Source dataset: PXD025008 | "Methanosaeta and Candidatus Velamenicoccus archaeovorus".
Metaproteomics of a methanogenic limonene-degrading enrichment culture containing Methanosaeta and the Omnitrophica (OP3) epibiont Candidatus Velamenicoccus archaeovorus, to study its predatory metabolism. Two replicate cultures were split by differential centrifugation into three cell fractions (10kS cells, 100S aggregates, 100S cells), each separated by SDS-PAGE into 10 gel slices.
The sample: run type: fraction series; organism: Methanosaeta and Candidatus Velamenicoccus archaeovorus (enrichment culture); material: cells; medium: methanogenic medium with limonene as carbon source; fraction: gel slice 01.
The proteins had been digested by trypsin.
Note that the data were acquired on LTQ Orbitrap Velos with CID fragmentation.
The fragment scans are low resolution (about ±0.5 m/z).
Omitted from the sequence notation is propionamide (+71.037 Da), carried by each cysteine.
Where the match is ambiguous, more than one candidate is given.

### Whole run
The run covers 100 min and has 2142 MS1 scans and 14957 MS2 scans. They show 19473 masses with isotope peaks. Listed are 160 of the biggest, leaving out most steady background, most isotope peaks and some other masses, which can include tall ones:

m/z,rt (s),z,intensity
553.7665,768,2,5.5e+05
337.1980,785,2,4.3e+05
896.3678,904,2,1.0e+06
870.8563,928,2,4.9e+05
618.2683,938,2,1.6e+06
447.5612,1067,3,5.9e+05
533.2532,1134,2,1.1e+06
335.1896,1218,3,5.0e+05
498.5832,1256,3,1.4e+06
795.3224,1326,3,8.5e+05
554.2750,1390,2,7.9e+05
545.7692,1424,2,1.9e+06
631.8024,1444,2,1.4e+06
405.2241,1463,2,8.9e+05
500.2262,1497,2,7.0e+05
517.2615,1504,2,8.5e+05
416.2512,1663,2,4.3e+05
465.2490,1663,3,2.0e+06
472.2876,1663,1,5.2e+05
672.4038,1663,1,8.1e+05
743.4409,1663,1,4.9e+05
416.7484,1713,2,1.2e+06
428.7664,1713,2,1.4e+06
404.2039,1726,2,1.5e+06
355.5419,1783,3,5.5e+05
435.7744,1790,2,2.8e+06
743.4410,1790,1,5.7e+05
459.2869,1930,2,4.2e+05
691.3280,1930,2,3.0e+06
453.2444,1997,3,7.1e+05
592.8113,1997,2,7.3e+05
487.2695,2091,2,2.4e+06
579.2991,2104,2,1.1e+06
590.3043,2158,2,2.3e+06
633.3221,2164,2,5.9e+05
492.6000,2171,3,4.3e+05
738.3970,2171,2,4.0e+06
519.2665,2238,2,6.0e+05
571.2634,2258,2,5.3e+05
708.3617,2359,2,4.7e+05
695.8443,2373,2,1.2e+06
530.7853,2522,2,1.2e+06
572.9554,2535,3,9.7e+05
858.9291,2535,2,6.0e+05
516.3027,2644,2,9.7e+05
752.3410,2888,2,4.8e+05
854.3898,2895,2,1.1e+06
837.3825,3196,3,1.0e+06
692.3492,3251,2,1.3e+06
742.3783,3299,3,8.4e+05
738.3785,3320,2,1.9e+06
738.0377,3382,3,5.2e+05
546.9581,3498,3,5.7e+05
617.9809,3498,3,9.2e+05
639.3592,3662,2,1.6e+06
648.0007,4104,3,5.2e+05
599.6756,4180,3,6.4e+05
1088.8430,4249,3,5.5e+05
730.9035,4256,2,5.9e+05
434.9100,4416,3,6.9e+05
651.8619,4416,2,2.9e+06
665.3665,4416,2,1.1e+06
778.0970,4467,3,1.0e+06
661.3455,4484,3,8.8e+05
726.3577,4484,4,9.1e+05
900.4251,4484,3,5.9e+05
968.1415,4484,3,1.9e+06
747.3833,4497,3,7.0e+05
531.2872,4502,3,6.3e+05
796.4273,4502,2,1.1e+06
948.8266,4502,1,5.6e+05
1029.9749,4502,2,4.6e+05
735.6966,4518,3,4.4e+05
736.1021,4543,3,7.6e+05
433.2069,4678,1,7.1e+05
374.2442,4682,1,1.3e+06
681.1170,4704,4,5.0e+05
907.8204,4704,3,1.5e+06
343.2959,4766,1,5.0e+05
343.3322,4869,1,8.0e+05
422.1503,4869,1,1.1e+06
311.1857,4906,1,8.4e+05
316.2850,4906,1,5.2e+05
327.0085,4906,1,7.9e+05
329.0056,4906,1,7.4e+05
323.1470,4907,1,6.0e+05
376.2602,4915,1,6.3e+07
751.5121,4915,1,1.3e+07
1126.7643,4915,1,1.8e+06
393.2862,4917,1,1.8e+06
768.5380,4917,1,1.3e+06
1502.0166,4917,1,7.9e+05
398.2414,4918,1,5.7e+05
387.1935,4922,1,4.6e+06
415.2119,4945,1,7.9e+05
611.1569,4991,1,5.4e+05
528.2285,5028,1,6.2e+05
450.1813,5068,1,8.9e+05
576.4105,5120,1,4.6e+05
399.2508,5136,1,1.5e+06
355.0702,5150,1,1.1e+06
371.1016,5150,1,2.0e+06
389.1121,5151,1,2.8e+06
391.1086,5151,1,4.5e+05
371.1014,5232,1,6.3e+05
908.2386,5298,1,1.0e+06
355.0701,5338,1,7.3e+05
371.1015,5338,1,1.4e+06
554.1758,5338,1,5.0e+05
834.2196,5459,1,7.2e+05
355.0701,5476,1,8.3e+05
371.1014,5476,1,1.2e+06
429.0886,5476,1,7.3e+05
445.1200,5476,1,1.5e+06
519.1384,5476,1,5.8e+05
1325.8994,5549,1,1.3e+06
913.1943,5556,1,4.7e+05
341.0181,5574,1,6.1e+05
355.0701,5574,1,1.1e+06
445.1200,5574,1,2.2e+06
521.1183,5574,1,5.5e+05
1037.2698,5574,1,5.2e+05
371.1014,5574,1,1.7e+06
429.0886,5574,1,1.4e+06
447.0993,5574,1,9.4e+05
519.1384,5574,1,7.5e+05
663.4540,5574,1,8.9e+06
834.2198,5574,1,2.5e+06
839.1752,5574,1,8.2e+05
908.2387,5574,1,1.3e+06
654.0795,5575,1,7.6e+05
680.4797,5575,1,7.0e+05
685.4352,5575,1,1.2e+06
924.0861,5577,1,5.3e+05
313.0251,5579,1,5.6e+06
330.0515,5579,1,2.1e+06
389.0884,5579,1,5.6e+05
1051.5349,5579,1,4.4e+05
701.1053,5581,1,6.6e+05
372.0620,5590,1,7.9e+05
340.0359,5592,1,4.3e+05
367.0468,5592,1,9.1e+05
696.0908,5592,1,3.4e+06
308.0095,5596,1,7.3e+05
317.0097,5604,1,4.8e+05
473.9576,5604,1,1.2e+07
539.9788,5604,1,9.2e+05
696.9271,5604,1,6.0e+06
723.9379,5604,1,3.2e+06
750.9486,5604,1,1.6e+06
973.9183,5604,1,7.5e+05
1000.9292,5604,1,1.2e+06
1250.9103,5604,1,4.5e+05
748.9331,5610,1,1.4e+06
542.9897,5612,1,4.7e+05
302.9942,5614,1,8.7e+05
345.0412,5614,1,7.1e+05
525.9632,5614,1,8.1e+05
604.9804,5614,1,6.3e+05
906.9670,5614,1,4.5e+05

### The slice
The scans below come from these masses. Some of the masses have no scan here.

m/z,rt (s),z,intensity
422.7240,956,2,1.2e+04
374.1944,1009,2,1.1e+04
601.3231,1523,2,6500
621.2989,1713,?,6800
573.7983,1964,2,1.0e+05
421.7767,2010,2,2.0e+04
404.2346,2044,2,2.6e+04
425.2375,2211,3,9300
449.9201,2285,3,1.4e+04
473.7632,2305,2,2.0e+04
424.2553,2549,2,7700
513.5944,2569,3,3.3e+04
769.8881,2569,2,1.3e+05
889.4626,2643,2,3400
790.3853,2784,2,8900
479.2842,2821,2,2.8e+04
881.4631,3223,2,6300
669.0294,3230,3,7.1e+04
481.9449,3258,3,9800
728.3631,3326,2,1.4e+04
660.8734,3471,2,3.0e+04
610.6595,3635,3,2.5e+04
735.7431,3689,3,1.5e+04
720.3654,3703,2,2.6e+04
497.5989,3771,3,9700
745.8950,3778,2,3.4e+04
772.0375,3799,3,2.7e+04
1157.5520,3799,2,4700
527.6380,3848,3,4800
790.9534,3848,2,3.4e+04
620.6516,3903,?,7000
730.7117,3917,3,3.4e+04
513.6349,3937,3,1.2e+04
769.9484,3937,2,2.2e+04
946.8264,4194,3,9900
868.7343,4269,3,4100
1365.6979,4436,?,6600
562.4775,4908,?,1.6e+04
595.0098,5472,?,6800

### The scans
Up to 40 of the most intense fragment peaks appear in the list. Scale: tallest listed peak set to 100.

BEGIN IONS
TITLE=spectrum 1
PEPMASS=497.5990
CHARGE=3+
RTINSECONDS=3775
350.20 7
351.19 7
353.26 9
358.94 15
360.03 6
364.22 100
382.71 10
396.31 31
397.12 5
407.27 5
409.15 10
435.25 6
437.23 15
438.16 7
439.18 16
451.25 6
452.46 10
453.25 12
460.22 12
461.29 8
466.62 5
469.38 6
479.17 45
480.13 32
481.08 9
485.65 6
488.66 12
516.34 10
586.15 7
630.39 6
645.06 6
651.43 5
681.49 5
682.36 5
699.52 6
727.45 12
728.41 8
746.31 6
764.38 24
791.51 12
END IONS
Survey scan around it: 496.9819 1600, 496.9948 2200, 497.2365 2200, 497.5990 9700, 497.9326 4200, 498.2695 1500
Peptide matches:
* TTYVDALPGLIDGR | probable
Peak labels: 460.22 = y4; 727.45 = y7; 364.22 = y7++; 645.06 = y12++; 651.43 = b6; 764.38 = b7; 382.71 = b7++; 516.34 = b10++; 437.23 = a4

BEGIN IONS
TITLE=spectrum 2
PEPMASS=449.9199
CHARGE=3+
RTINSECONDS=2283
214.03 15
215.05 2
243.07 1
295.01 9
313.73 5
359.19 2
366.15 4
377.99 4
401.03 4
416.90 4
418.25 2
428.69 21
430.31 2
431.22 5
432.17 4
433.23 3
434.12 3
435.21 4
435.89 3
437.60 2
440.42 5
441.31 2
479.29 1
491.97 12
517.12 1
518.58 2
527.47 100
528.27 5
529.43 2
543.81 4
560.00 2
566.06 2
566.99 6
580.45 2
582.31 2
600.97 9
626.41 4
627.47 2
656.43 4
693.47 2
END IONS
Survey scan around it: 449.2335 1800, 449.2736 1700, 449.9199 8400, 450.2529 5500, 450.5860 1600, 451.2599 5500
Peptide matches:
* FM[Oxidation]AIDKPGILAR | confident
Peak labels: 626.41 = y6; 313.73 = y6++; 377.99 = y7++; 435.21 = y8++; 491.97 = y9++; 527.47 = y10++; 600.97 = y11++; 295.01 = b2; 366.15 = b3; 627.47 = y6 M+1

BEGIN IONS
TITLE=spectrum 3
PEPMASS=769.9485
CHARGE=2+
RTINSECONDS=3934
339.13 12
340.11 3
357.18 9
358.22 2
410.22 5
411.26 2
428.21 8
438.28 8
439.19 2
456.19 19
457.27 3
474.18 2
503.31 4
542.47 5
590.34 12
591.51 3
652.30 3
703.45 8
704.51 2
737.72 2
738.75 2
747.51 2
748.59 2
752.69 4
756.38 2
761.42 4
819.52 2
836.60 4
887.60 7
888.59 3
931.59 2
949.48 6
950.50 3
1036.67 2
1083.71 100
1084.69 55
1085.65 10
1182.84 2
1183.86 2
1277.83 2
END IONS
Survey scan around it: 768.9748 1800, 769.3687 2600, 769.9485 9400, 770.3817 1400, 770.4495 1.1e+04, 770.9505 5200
Peptide matches:
* ELNVPVIAISQLSR | confident
Peak labels: 503.31 = y4; 590.34 = y5; 703.45 = y6; 887.60 = y8; 1083.71 = y10; 542.47 = y10++; 1182.84 = y11; 357.18 = b3; 456.19 = b4; 652.30 = b6; 836.60 = b8; 949.48 = b9; 1036.67 = b10; 1277.83 = b12; 756.38 = y7-H2O; 339.13 = b3-H2O; 438.28 = b4-H2O; 747.51 = b7-H2O; 819.52 = b8-NH3; 931.59 = b9-H2O; 428.21 = a4; 457.27 = b4 M+1; 591.51 = y5 M+1; 704.51 = y6 M+1; 888.59 = y8 M+1; 950.50 = b9 M+1; 1084.69 = y10 M+1; 1183.86 = y11 M+1

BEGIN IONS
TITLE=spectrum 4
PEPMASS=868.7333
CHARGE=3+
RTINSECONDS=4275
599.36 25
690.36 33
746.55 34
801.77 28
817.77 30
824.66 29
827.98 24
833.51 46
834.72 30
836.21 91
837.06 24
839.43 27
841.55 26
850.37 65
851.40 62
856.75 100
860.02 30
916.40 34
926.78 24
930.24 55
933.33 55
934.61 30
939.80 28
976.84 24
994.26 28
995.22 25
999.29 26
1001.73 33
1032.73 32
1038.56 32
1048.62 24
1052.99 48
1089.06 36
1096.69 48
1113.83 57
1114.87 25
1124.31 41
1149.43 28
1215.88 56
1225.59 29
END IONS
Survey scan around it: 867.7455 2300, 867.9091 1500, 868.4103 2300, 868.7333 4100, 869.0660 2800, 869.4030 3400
Peptide matches:
* LGLNDSSFVYETETSQSFGYGFR | probable
Peak labels: 599.36 = y5; 746.55 = y6; 833.51 = y7; 1048.62 = y9; 1149.43 = y10; 690.36 = y12++; 1096.69 = b10; 1225.59 = b11; 930.24 = b17++; 1113.83 = b20++; 1215.88 = b22++

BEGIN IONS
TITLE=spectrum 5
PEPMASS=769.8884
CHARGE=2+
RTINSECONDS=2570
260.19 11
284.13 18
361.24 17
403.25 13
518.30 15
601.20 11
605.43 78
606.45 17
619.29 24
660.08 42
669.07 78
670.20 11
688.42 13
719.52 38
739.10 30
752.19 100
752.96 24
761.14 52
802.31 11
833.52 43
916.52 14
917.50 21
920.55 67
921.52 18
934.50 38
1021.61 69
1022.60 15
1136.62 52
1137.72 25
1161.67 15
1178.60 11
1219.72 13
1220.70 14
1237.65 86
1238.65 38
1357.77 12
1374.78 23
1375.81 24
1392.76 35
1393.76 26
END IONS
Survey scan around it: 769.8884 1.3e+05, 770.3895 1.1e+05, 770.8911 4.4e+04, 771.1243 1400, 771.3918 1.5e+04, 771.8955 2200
Peptide matches:
* TTVTDTSNNPFTIK | confident
Peak labels: 260.19 = y2; 361.24 = y3; 605.43 = y5; 719.52 = y6; 833.52 = y7; 920.55 = y8; 1021.61 = y9; 1136.62 = y10; 1237.65 = y11; 669.07 = y12++; 403.25 = b4; 518.30 = b5; 619.29 = b6; 934.50 = b9; 1178.60 = b11; 1392.76 = b13; 1219.72 = y11-H2O; 1220.70 = y11-NH3; 660.08 = y12-H2O++; 284.13 = b3-H2O; 601.20 = b6-H2O; 688.42 = b7-H2O; 916.52 = b9-H2O; 917.50 = b9-NH3; 1161.67 = b11-NH3; 1374.78 = b13-H2O; 761.14 = precursor-H2O++; 606.45 = y5 M+1; 921.52 = y8 M+1; 1022.60 = y9 M+1; 1137.72 = y10 M+1; 1238.65 = y11 M+1; 1393.76 = b13 M+1

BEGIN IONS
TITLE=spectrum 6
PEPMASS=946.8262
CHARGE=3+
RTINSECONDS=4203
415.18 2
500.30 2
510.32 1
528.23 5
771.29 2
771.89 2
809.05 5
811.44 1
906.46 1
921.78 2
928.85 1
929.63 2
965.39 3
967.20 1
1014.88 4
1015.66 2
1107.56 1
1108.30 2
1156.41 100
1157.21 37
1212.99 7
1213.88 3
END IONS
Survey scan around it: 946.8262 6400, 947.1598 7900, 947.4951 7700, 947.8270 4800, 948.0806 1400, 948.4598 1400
Peptide matches:
* N[Deamidated]GEIIPGEVSPSLIILNPRPSDSGGYR | possible
Peak labels: 921.78 = y17++; 965.39 = y18++; 1014.88 = y19++; 1156.41 = y22++; 1212.99 = y23++; 415.18 = b4; 528.23 = b5

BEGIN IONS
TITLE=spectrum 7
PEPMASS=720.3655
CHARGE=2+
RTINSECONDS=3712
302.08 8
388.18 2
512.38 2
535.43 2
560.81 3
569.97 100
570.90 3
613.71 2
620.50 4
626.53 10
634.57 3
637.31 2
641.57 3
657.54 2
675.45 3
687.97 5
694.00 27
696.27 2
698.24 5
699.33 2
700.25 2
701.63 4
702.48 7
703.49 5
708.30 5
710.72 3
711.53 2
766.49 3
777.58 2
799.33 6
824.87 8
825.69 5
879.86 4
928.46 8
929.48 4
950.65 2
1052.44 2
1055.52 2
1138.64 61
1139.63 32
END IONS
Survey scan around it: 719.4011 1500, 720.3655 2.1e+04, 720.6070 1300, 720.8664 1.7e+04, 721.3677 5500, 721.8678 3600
Peptide matches:
* MGIPIETYFGPSK | confident
Peak labels: 388.18 = y4; 535.43 = y5; 698.24 = y6; 799.33 = y7; 928.46 = y8; 1138.64 = y10; 569.97 = y10++; 626.53 = y11++; 302.08 = b3; 1052.44 = b9; 699.33 = y6 M+1; 929.48 = y8 M+1; 1139.63 = y10 M+1

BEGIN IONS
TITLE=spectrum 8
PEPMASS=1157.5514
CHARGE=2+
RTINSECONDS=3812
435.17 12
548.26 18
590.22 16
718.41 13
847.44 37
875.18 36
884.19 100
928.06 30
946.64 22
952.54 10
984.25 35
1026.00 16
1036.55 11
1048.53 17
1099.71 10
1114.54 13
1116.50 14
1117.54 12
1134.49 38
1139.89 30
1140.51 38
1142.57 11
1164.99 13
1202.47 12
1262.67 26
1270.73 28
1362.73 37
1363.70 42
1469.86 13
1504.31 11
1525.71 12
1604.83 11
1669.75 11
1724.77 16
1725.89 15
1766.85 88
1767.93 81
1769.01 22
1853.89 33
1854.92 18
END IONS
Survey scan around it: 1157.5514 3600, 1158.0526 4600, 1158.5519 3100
Peptide matches:
* FAELSPGSYTVSEVEQAGWTR | confident
Peak labels: 590.22 = y5; 718.41 = y6; 847.44 = y7; 946.64 = y8; 1362.73 = y12; 1525.71 = y13; 1669.75 = y15; 1766.85 = y16; 884.19 = y16++; 1853.89 = y17; 984.25 = y18++; 1048.53 = y19++; 548.26 = b5; 952.54 = b9; 1724.77 = b16; 875.18 = y16-H2O++; 1134.49 = b11-H2O; 1725.89 = b16 M+1; 1767.93 = y16 M+1; 1854.92 = y17 M+1

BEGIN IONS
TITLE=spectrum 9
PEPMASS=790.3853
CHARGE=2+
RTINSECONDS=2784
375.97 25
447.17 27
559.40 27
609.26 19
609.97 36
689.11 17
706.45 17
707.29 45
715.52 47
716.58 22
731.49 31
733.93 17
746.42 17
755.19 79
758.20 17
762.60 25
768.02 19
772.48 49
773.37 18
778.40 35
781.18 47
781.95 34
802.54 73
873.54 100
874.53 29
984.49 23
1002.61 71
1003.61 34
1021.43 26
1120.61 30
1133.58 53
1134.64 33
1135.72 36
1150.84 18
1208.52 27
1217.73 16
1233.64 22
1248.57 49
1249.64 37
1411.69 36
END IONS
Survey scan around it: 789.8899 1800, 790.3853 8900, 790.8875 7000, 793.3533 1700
Peptide matches:
* APYDMEASGVVIEAK | confident
Peak labels: 559.40 = y5; 715.52 = y7; 802.54 = y8; 873.54 = y9; 1002.61 = y10; 1133.58 = y11; 1248.57 = y12; 1411.69 = y13; 706.45 = y13++; 755.19 = y14++; 447.17 = b4; 707.29 = b6; 778.40 = b7; 1021.43 = b10; 1120.61 = b11; 1233.64 = b12; 984.49 = y10-H2O; 781.18 = precursor-H2O++; 716.58 = y7 M+1; 874.53 = y9 M+1; 1003.61 = y10 M+1; 1134.64 = y11 M+1; 1249.64 = y12 M+1

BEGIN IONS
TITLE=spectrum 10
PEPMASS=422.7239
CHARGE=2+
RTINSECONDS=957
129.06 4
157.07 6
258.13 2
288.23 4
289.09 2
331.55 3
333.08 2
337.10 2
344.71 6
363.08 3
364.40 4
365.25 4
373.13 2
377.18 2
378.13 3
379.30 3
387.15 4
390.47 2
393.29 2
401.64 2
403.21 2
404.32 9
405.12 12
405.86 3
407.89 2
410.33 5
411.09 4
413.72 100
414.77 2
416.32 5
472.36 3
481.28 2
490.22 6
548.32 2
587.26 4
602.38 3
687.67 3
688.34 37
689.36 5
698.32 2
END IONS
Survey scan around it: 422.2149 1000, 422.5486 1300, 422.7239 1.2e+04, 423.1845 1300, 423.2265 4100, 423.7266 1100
Peptide matches:
* GVTDPEVK | probable
Peak labels: 472.36 = y4; 587.26 = y5; 688.34 = y6; 344.71 = y6++; 157.07 = b2; 258.13 = b3; 373.13 = b4; 698.32 = b7; 413.72 = precursor-H2O++; 689.36 = y6 M+1

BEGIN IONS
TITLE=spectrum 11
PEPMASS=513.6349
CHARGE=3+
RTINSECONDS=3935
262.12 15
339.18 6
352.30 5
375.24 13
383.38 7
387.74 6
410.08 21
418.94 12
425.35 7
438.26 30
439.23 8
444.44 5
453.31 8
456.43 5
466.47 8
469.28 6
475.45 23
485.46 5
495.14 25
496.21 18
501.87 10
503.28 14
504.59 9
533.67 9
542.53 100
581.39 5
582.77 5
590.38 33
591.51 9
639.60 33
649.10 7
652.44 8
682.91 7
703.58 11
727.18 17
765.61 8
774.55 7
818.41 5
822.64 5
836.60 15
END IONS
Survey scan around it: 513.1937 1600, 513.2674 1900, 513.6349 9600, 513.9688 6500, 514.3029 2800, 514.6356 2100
Same neutral mass as scan 3, at another charge and at about the same time. Recurring here: scan 3's b4, b6, b8, y4, y5, y6 and y10++.
Peptide matches:
* ELNVPVIAISQLSR | confident
Peak labels: 262.12 = y2; 375.24 = y3; 503.28 = y4; 590.38 = y5; 703.58 = y6; 352.30 = y6++; 774.55 = y7; 387.74 = y7++; 444.44 = y8++; 542.53 = y10++; 649.10 = y12++; 456.43 = b4; 652.44 = b6; 765.61 = b7; 383.38 = b7++; 836.60 = b8; 418.94 = b8++; 475.45 = b9++; 639.60 = b12++; 682.91 = b13++; 339.18 = b3-H2O; 438.26 = b4-H2O; 410.08 = b8-H2O++; 466.47 = b9-H2O++; 591.51 = y5 M+1

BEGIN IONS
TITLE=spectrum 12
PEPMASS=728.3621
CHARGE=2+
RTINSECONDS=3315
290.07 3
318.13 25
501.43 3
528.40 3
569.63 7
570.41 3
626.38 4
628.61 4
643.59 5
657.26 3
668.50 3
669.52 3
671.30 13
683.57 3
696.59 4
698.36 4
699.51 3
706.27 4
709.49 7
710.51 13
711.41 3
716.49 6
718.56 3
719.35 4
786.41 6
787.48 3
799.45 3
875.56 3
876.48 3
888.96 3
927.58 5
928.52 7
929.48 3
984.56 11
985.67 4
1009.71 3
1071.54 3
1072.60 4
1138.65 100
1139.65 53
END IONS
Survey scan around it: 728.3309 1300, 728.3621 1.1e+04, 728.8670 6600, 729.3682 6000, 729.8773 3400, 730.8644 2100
Relative to scan 7, this peptide measures about 15.99 Da heavier. The peaks in common include that scan's y6, y7, y8, y10 and y11++. Shifted by that mass: that scan's b3 to 318.13.
Peptide matches:
* M[Oxidation]GIPIETYFGPSK | probable
Peak labels: 698.36 = y6; 799.45 = y7; 928.52 = y8; 1138.65 = y10; 626.38 = y11++; 318.13 = b3; 528.40 = b5; 657.26 = b6; 290.07 = a3; 719.35 = precursor-H2O++; 929.48 = y8 M+1; 1139.65 = y10 M+1

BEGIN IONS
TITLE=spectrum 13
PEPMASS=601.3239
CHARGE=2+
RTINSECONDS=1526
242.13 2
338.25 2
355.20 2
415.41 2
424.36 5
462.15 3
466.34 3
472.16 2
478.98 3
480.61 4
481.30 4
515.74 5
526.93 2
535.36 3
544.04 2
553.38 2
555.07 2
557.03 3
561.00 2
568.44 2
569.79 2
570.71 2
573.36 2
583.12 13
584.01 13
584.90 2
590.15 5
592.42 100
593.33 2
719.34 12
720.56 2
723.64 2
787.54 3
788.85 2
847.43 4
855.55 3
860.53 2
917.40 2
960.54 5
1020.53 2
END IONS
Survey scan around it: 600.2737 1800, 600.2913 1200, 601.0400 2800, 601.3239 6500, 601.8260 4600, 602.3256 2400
Peptide matches: unidentified

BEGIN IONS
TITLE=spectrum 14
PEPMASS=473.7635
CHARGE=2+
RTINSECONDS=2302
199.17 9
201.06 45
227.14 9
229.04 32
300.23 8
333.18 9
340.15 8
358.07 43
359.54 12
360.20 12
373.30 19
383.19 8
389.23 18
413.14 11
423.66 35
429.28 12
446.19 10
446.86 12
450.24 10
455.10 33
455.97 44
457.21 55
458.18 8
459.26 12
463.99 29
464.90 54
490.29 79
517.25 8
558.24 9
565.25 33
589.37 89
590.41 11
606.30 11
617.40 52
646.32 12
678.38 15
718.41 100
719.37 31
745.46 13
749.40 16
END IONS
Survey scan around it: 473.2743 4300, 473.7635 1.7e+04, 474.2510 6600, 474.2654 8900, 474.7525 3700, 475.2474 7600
Peptide matches:
* DLEVTTLR | probable
Peak labels: 389.23 = y3; 490.29 = y4; 589.37 = y5; 718.41 = y6; 229.04 = b2; 358.07 = b3; 457.21 = b4; 558.24 = b5; 340.15 = b3-H2O; 201.06 = a2; 464.90 = precursor-H2O++; 458.18 = b4 M+1; 590.41 = y5 M+1; 719.37 = y6 M+1

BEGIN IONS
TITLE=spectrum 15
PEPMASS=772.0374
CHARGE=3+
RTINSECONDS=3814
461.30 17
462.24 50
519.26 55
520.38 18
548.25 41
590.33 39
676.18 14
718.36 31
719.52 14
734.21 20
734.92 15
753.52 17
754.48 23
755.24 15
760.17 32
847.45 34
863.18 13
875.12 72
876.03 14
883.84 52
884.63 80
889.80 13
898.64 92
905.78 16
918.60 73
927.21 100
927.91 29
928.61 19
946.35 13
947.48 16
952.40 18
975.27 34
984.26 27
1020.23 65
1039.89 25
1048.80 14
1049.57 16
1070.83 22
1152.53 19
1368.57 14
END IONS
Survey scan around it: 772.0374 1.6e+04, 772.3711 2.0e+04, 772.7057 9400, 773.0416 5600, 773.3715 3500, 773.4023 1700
The same neutral mass as scan 8, at another charge and at about the same time. Recurring here: that scan's b9, y5, y6, y7, y8, y16++, y18++ and y19++.
Peptide matches:
* FAELSPGSYTVSEVEQAGWTR | confident
Peak labels: 462.24 = y3; 519.26 = y4; 590.33 = y5; 718.36 = y6; 847.45 = y7; 946.35 = y8; 883.84 = y16++; 927.91 = y17++; 984.26 = y18++; 1048.80 = y19++; 461.30 = b4; 548.25 = b5; 952.40 = b9; 1152.53 = b11; 1368.57 = b13; 734.21 = b14++; 863.18 = b16++; 898.64 = b17++; 1020.23 = b19++; 1070.83 = b20++; 754.48 = y13-H2O++; 520.38 = y4 M+1; 719.52 = y6 M+1

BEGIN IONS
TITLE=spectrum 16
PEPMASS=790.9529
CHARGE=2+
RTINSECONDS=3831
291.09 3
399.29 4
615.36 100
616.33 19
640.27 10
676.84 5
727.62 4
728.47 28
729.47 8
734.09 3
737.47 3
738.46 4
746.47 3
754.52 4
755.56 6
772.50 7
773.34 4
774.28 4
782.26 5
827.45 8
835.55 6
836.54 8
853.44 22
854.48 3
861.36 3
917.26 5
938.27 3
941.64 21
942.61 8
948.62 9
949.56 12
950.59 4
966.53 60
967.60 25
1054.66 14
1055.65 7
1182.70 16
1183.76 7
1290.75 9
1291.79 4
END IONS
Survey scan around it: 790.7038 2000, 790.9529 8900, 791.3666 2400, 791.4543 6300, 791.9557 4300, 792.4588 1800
Peptide matches:
* DIGIQLNVIPQVSGK | confident
Peak labels: 291.09 = y3; 615.36 = y6; 728.47 = y7; 827.45 = y8; 941.64 = y9; 1054.66 = y10; 1182.70 = y11; 676.84 = y13++; 399.29 = b4; 640.27 = b6; 754.52 = b7; 853.44 = b8; 966.53 = b9; 1290.75 = b12; 737.47 = b7-NH3; 835.55 = b8-H2O; 836.54 = b8-NH3; 948.62 = b9-H2O; 949.56 = b9-NH3; 616.33 = y6 M+1; 729.47 = y7 M+1; 854.48 = b8 M+1; 942.61 = y9 M+1; 950.59 = b9-NH3 M+1; 967.60 = b9 M+1; 1055.65 = y10 M+1; 1183.76 = y11 M+1; 1291.79 = b12 M+1

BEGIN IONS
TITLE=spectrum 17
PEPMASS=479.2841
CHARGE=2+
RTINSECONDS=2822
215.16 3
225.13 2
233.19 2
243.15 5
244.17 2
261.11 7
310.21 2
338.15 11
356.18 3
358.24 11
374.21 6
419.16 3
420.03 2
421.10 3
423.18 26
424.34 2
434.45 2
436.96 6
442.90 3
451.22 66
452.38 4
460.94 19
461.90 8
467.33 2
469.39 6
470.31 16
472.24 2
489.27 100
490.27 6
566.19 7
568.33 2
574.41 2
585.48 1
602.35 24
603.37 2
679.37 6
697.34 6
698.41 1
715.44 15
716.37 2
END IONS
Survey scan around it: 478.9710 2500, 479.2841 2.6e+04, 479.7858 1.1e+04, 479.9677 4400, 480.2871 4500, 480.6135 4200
Peptide matches:
* ELLIDINK | confident
Peak labels: 261.11 = y2; 374.21 = y3; 489.27 = y4; 602.35 = y5; 715.44 = y6; 358.24 = y6++; 356.18 = b3; 469.39 = b4; 338.15 = b3-H2O; 451.22 = b4-H2O; 679.37 = b6-H2O; 215.16 = a2; 470.31 = precursor-H2O++; 452.38 = b4-H2O M+1; 490.27 = y4 M+1; 603.37 = y5 M+1; 716.37 = y6 M+1

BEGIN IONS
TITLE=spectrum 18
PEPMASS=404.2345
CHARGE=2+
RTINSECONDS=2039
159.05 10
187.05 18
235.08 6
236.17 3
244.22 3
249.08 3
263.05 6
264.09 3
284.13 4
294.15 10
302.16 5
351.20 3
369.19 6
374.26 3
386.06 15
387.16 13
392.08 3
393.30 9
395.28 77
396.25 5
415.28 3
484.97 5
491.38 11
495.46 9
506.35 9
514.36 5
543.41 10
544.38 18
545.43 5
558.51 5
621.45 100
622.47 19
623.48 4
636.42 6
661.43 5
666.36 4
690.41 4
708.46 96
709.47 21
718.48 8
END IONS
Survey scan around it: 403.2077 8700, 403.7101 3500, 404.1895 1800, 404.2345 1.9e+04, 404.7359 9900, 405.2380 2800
Peptide matches:
* VSDLVFK | confident
Peak labels: 294.15 = y2; 393.30 = y3; 506.35 = y4; 621.45 = y5; 708.46 = y6; 187.05 = b2; 302.16 = b3; 415.28 = b4; 514.36 = b5; 661.43 = b6; 690.41 = y6-H2O; 284.13 = b3-H2O; 159.05 = a2; 395.28 = precursor-H2O++; 622.47 = y5 M+1; 709.47 = y6 M+1

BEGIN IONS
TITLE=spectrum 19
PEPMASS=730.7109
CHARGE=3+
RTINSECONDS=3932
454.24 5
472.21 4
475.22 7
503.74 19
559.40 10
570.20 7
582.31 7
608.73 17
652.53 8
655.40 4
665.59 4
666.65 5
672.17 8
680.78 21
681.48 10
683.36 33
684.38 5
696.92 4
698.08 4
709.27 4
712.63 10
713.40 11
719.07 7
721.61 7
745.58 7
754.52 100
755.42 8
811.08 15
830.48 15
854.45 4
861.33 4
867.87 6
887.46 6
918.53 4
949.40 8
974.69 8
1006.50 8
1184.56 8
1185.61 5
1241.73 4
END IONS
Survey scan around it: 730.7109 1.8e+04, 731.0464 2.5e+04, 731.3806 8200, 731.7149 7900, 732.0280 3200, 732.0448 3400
Peptide matches:
* AGVTQIIFGSPLGPDM[Oxidation]TNSIR | probable
Peak labels: 949.40 = y8; 475.22 = y8++; 1006.50 = y9; 503.74 = y9++; 608.73 = y11++; 652.53 = y12++; 680.78 = y13++; 754.52 = y14++; 811.08 = y15++; 570.20 = b6; 683.36 = b7; 830.48 = b8; 887.46 = b9; 974.69 = b10; 1184.56 = b12; 1241.73 = b13; 472.21 = y4-NH3; 655.40 = a7; 684.38 = b7 M+1; 1185.61 = b12 M+1

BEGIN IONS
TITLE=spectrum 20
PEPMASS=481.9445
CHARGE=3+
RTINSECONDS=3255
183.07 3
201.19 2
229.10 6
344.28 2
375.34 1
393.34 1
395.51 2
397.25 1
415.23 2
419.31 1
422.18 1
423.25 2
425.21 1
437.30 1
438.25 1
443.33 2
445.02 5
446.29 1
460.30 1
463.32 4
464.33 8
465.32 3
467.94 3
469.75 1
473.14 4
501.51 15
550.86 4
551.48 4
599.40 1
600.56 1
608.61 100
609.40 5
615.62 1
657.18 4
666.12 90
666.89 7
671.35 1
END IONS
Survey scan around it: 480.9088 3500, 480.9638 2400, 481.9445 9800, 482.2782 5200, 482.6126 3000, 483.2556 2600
Peptide matches:
* IDDVIVFRPLEK | confident
Peak labels: 445.02 = y7++; 501.51 = y8++; 550.86 = y9++; 608.61 = y10++; 666.12 = y11++; 229.10 = b2; 443.33 = b4

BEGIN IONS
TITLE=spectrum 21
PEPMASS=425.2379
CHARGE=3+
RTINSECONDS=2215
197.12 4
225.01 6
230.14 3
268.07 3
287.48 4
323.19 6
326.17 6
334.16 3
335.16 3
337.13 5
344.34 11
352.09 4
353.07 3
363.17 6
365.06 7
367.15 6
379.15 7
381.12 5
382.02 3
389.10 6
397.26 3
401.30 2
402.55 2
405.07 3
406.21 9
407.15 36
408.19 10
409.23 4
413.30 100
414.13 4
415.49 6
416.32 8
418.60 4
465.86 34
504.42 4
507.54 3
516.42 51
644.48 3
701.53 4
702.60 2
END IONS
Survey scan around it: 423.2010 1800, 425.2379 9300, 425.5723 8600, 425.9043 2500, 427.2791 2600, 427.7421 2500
Peptide matches:
* ELTDQLDIAKK | confident
Peak labels: 465.86 = y8++; 516.42 = y9++; 326.17 = b3-H2O; 344.34 = y6++ or b3

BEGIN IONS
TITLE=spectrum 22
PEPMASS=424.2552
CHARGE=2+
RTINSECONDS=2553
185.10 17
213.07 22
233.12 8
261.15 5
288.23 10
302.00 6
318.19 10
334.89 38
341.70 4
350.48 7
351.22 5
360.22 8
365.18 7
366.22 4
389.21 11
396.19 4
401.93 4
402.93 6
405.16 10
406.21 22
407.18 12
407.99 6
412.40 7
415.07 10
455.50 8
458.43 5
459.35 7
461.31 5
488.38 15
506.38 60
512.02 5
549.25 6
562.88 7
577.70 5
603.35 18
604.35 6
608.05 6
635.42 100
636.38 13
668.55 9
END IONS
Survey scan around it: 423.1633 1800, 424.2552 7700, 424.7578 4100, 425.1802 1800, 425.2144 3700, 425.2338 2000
Peptide matches:
* VLFVVDR | probable
Peak labels: 389.21 = y3; 488.38 = y4; 635.42 = y5; 318.19 = y5++; 213.07 = b2; 360.22 = b3; 459.35 = b4; 185.10 = a2; 636.38 = y5 M+1

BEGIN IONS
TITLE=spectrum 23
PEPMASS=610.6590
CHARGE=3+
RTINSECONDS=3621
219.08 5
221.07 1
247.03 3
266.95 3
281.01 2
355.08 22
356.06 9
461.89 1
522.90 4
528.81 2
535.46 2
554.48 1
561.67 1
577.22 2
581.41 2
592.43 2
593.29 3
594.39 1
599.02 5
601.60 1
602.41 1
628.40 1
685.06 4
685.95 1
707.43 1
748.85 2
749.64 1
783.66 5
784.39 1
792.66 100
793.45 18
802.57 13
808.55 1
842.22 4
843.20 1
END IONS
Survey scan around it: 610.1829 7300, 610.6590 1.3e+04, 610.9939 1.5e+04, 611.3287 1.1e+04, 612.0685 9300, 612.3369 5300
Peptide matches:
* FVSQTDTEVLAHLIEK | probable
Peak labels: 685.06 = y12++; 792.66 = y14++; 247.03 = b2; 219.08 = a2

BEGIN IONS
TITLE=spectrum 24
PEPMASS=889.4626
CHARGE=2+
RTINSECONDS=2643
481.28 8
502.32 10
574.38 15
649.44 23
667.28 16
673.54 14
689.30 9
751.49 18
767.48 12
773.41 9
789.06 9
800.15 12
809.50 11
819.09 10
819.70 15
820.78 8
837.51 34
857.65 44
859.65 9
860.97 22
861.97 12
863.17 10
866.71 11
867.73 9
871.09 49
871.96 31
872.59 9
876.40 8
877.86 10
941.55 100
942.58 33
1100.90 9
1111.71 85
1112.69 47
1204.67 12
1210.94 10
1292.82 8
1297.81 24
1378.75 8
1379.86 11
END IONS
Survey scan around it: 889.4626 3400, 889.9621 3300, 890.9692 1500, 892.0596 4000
Peptide matches:
* LYGM[Oxidation]SVGLGPNVSSPVGK | probable
Peak labels: 574.38 = y6; 673.54 = y7; 941.55 = y10; 1111.71 = y12; 1297.81 = y14; 751.49 = y16++; 481.28 = b4; 667.28 = b6; 837.51 = b8; 1204.67 = b12; 1378.75 = b14; 809.50 = a8; 649.44 = b6-H2O or y14++; 942.58 = y10 M+1; 1112.69 = y12 M+1

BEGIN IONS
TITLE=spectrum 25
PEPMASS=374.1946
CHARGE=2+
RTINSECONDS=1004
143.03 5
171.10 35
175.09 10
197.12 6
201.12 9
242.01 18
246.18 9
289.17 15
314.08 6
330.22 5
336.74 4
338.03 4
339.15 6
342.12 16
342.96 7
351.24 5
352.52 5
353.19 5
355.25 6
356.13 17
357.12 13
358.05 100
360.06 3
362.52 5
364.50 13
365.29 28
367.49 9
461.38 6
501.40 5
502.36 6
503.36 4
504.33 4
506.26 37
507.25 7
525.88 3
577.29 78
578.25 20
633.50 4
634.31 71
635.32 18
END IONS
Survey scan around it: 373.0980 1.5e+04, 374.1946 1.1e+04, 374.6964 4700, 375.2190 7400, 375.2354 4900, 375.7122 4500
Peptide matches:
* LGAEMAR | probable
Peak labels: 175.09 = y1; 246.18 = y2; 506.26 = y4; 577.29 = y5; 289.17 = y5++; 634.31 = y6; 171.10 = b2; 242.01 = b3; 502.36 = b5; 353.19 = b4-H2O; 143.03 = a2; 365.29 = precursor-H2O++; 507.25 = y4 M+1; 578.25 = y5 M+1; 635.32 = y6 M+1

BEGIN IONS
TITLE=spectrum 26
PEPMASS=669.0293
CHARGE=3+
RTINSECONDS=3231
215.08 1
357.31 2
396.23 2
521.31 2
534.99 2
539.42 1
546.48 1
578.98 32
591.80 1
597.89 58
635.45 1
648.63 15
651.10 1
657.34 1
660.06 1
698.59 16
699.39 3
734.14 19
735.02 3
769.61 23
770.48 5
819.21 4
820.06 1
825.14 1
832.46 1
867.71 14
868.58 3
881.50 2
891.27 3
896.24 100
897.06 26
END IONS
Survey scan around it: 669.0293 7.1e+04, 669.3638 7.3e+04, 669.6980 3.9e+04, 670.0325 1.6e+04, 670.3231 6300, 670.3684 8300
Peptide matches:
* TLGPVAAPTEVHFVNDLPK | confident
Peak labels: 357.31 = y3; 698.59 = y12++; 734.14 = y13++; 769.61 = y14++; 819.21 = y15++; 867.71 = y16++; 578.98 = y16+++; 896.24 = y17++; 597.89 = y17+++; 881.50 = b17++; 521.31 = b6-H2O

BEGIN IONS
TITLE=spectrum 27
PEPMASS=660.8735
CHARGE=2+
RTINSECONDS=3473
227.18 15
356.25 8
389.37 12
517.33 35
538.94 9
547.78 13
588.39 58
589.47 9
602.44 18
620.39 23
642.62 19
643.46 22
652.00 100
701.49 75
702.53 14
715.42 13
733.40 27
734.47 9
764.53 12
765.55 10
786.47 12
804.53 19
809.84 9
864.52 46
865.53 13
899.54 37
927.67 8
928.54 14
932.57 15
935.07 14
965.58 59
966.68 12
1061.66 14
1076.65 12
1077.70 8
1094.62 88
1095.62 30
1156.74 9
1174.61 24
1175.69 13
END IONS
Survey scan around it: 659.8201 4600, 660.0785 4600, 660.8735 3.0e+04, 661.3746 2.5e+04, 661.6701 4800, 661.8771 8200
Peptide matches:
* LLETYLAQELK | confident
Peak labels: 389.37 = y3; 517.33 = y4; 588.39 = y5; 701.49 = y6; 864.52 = y7; 965.58 = y8; 1094.62 = y9; 547.78 = y9++; 227.18 = b2; 356.25 = b3; 620.39 = b5; 733.40 = b6; 804.53 = b7; 932.57 = b8; 1061.66 = b9; 1174.61 = b10; 1076.65 = y9-H2O; 538.94 = y9-H2O++; 602.44 = b5-H2O; 715.42 = b6-H2O; 786.47 = b7-H2O; 1156.74 = b10-H2O; 652.00 = precursor-H2O++; 589.47 = y5 M+1; 702.53 = y6 M+1; 734.47 = b6 M+1; 865.53 = y7 M+1; 966.68 = y8 M+1; 1077.70 = y9-H2O M+1; 1095.62 = y9 M+1; 1175.69 = b10 M+1

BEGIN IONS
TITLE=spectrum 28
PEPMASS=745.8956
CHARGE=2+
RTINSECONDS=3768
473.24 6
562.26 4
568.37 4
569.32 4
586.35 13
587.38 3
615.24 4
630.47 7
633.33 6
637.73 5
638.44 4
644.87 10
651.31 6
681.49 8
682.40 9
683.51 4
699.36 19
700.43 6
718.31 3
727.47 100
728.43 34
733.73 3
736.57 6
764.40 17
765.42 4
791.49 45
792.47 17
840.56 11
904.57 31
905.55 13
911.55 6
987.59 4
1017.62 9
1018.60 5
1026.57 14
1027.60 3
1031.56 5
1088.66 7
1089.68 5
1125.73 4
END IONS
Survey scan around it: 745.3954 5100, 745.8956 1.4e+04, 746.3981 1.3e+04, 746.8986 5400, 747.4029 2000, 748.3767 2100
The same neutral mass as scan 1, at another charge and at about the same time. Recurring here: that scan's b6, b7, y7 and y12++.
Peptide matches:
* TTYVDALPGLIDGR | confident
Peak labels: 630.47 = y6; 727.47 = y7; 840.56 = y8; 911.55 = y9; 1026.57 = y10; 1125.73 = y11; 644.87 = y12++; 651.31 = b6; 764.40 = b7; 1031.56 = b10; 562.26 = b5-H2O; 633.33 = b6-H2O; 728.43 = y7 M+1; 765.42 = b7 M+1; 1027.60 = y10 M+1

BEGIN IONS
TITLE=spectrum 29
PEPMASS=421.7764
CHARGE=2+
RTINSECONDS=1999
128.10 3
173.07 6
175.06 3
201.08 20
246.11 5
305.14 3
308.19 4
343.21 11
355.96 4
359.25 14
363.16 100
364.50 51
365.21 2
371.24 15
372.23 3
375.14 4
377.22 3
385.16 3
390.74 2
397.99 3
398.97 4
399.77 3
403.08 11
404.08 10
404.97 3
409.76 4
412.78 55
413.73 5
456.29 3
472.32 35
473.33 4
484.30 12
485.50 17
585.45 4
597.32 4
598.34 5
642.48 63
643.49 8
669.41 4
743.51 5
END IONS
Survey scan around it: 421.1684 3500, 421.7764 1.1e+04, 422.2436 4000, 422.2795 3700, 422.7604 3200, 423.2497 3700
Peptide matches:
* VTGILIAR | confident
Peak labels: 175.06 = y1; 246.11 = y2; 359.25 = y3; 472.32 = y4; 585.45 = y5; 642.48 = y6; 743.51 = y7; 201.08 = b2; 371.24 = b4; 484.30 = b5; 597.32 = b6; 173.07 = a2; 343.21 = a4; 456.29 = a5; 412.78 = precursor-H2O++; 473.33 = y4 M+1; 643.49 = y6 M+1

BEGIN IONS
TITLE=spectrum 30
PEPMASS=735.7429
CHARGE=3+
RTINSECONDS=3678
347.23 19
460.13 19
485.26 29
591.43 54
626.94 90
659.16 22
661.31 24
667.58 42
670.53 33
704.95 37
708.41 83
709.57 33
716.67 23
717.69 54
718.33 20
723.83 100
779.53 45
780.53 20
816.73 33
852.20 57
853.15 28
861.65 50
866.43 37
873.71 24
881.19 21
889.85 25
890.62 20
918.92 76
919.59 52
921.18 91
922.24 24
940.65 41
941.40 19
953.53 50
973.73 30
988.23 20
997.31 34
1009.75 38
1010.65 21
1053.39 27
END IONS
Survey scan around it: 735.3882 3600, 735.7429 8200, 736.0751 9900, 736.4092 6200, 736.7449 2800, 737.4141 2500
Peptide matches:
* VILTGPTSVNAGAASSAFTISIK | confident
Peak labels: 347.23 = y3; 460.13 = y4; 708.41 = y6; 779.53 = y7; 866.43 = y8; 953.53 = y9; 861.65 = y18++; 889.85 = y19++; 940.65 = y20++; 997.31 = y21++; 591.43 = b13++; 626.94 = b14++; 670.53 = b15++; 873.71 = b19++; 973.73 = b21++; 881.19 = y19-H2O++; 988.23 = y21-H2O++; 704.95 = b16-H2O++; 921.18 = b20-H2O++; 1053.39 = b11 or y22++; 709.57 = y6 M+1; 780.53 = y7 M+1

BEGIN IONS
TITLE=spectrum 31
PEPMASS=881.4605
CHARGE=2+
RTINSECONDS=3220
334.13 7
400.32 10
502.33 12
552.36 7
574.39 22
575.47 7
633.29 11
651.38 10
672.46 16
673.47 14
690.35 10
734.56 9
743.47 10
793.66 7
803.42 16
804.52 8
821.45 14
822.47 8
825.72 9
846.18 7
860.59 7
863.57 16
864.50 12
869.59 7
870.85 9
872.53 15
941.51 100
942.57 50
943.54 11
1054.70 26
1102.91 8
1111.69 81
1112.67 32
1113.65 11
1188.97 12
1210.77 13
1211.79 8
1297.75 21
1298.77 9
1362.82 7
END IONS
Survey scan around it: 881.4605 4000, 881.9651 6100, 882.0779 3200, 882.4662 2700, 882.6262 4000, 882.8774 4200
Relative to scan 24, the neutral mass is about 16.00 Da lighter. The peaks in common include that scan's y6, y7, y10, y12 and y14. Moved by the same mass, divided by the ion's charge: that scan's b6 to 651.38, b8 to 821.45, b14 to 1362.82, y16++ to 743.47.
Peptide matches:
* LYGMSVGLGPNVSSPVGK | confident
Peak labels: 400.32 = y4; 574.39 = y6; 673.47 = y7; 941.51 = y10; 1054.70 = y11; 1111.69 = y12; 1210.77 = y13; 1297.75 = y14; 743.47 = y16++; 334.13 = b3; 552.36 = b5; 651.38 = b6; 821.45 = b8; 1362.82 = b14; 734.56 = y16-H2O++; 633.29 = b6-H2O; 690.35 = b7-H2O; 803.42 = b8-H2O; 860.59 = b9-H2O; 793.66 = a8; 872.53 = precursor-H2O++; 575.47 = y6 M+1; 804.52 = b8-H2O M+1; 822.47 = b8 M+1; 942.57 = y10 M+1; 1112.67 = y12 M+1; 1211.79 = y13 M+1; 1298.77 = y14 M+1

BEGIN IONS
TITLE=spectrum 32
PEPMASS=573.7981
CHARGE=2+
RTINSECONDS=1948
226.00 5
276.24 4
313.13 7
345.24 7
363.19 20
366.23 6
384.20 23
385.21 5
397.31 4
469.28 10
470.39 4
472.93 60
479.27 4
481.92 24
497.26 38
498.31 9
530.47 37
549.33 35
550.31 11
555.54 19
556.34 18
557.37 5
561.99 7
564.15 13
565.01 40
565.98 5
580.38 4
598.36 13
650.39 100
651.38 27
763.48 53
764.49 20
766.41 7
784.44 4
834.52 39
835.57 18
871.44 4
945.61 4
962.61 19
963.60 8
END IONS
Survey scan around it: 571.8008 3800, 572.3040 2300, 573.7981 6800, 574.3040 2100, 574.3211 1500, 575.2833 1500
Peptide matches:
* SPQAITWSTR | confident
Peak labels: 276.24 = y2; 363.19 = y3; 549.33 = y4; 650.39 = y5; 763.48 = y6; 834.52 = y7; 962.61 = y8; 481.92 = y8++; 530.47 = y9++; 313.13 = b3; 384.20 = b4; 497.26 = b5; 598.36 = b6; 784.44 = b7; 871.44 = b8; 345.24 = y3-H2O; 945.61 = y8-NH3; 472.93 = y8-H2O++; 366.23 = b4-H2O; 479.27 = b5-H2O; 580.38 = b6-H2O; 766.41 = b7-H2O; 469.28 = a5; 565.01 = precursor-H2O++; 385.21 = b4 M+1; 498.31 = b5 M+1; 550.31 = y4 M+1; 651.38 = y5 M+1; 764.49 = y6 M+1; 835.57 = y7 M+1; 963.60 = y8 M+1

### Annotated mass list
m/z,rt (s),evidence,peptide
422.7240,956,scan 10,GVTDPEVK
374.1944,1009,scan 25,LGAEMAR
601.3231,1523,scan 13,unknown
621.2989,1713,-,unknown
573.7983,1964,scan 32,SPQAITWSTR
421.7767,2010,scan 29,VTGILIAR
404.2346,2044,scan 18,VSDLVFK
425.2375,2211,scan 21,ELTDQLDIAKK
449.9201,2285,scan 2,FM[Oxidation]AIDKPGILAR
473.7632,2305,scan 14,DLEVTTLR
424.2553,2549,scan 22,VLFVVDR
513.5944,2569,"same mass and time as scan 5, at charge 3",TTVTDTSNNPFTIK
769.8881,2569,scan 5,TTVTDTSNNPFTIK
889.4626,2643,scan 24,LYGM[Oxidation]SVGLGPNVSSPVGK
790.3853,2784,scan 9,APYDMEASGVVIEAK
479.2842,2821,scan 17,ELLIDINK
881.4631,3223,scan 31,LYGMSVGLGPNVSSPVGK
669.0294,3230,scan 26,TLGPVAAPTEVHFVNDLPK
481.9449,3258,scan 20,IDDVIVFRPLEK
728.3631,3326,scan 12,M[Oxidation]GIPIETYFGPSK
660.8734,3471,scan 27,LLETYLAQELK
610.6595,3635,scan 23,FVSQTDTEVLAHLIEK
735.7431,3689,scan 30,VILTGPTSVNAGAASSAFTISIK
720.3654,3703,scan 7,MGIPIETYFGPSK
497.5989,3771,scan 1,TTYVDALPGLIDGR
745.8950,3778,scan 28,TTYVDALPGLIDGR
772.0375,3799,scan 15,FAELSPGSYTVSEVEQAGWTR
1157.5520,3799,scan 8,FAELSPGSYTVSEVEQAGWTR
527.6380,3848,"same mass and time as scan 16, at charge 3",DIGIQLNVIPQVSGK
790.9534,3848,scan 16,DIGIQLNVIPQVSGK
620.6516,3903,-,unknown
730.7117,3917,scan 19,AGVTQIIFGSPLGPDM[Oxidation]TNSIR
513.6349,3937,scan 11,ELNVPVIAISQLSR
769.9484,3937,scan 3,ELNVPVIAISQLSR
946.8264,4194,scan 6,N[Deamidated]GEIIPGEVSPSLIILNPRPSDSGGYR (uncertain)
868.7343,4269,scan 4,LGLNDSSFVYETETSQSFGYGFR
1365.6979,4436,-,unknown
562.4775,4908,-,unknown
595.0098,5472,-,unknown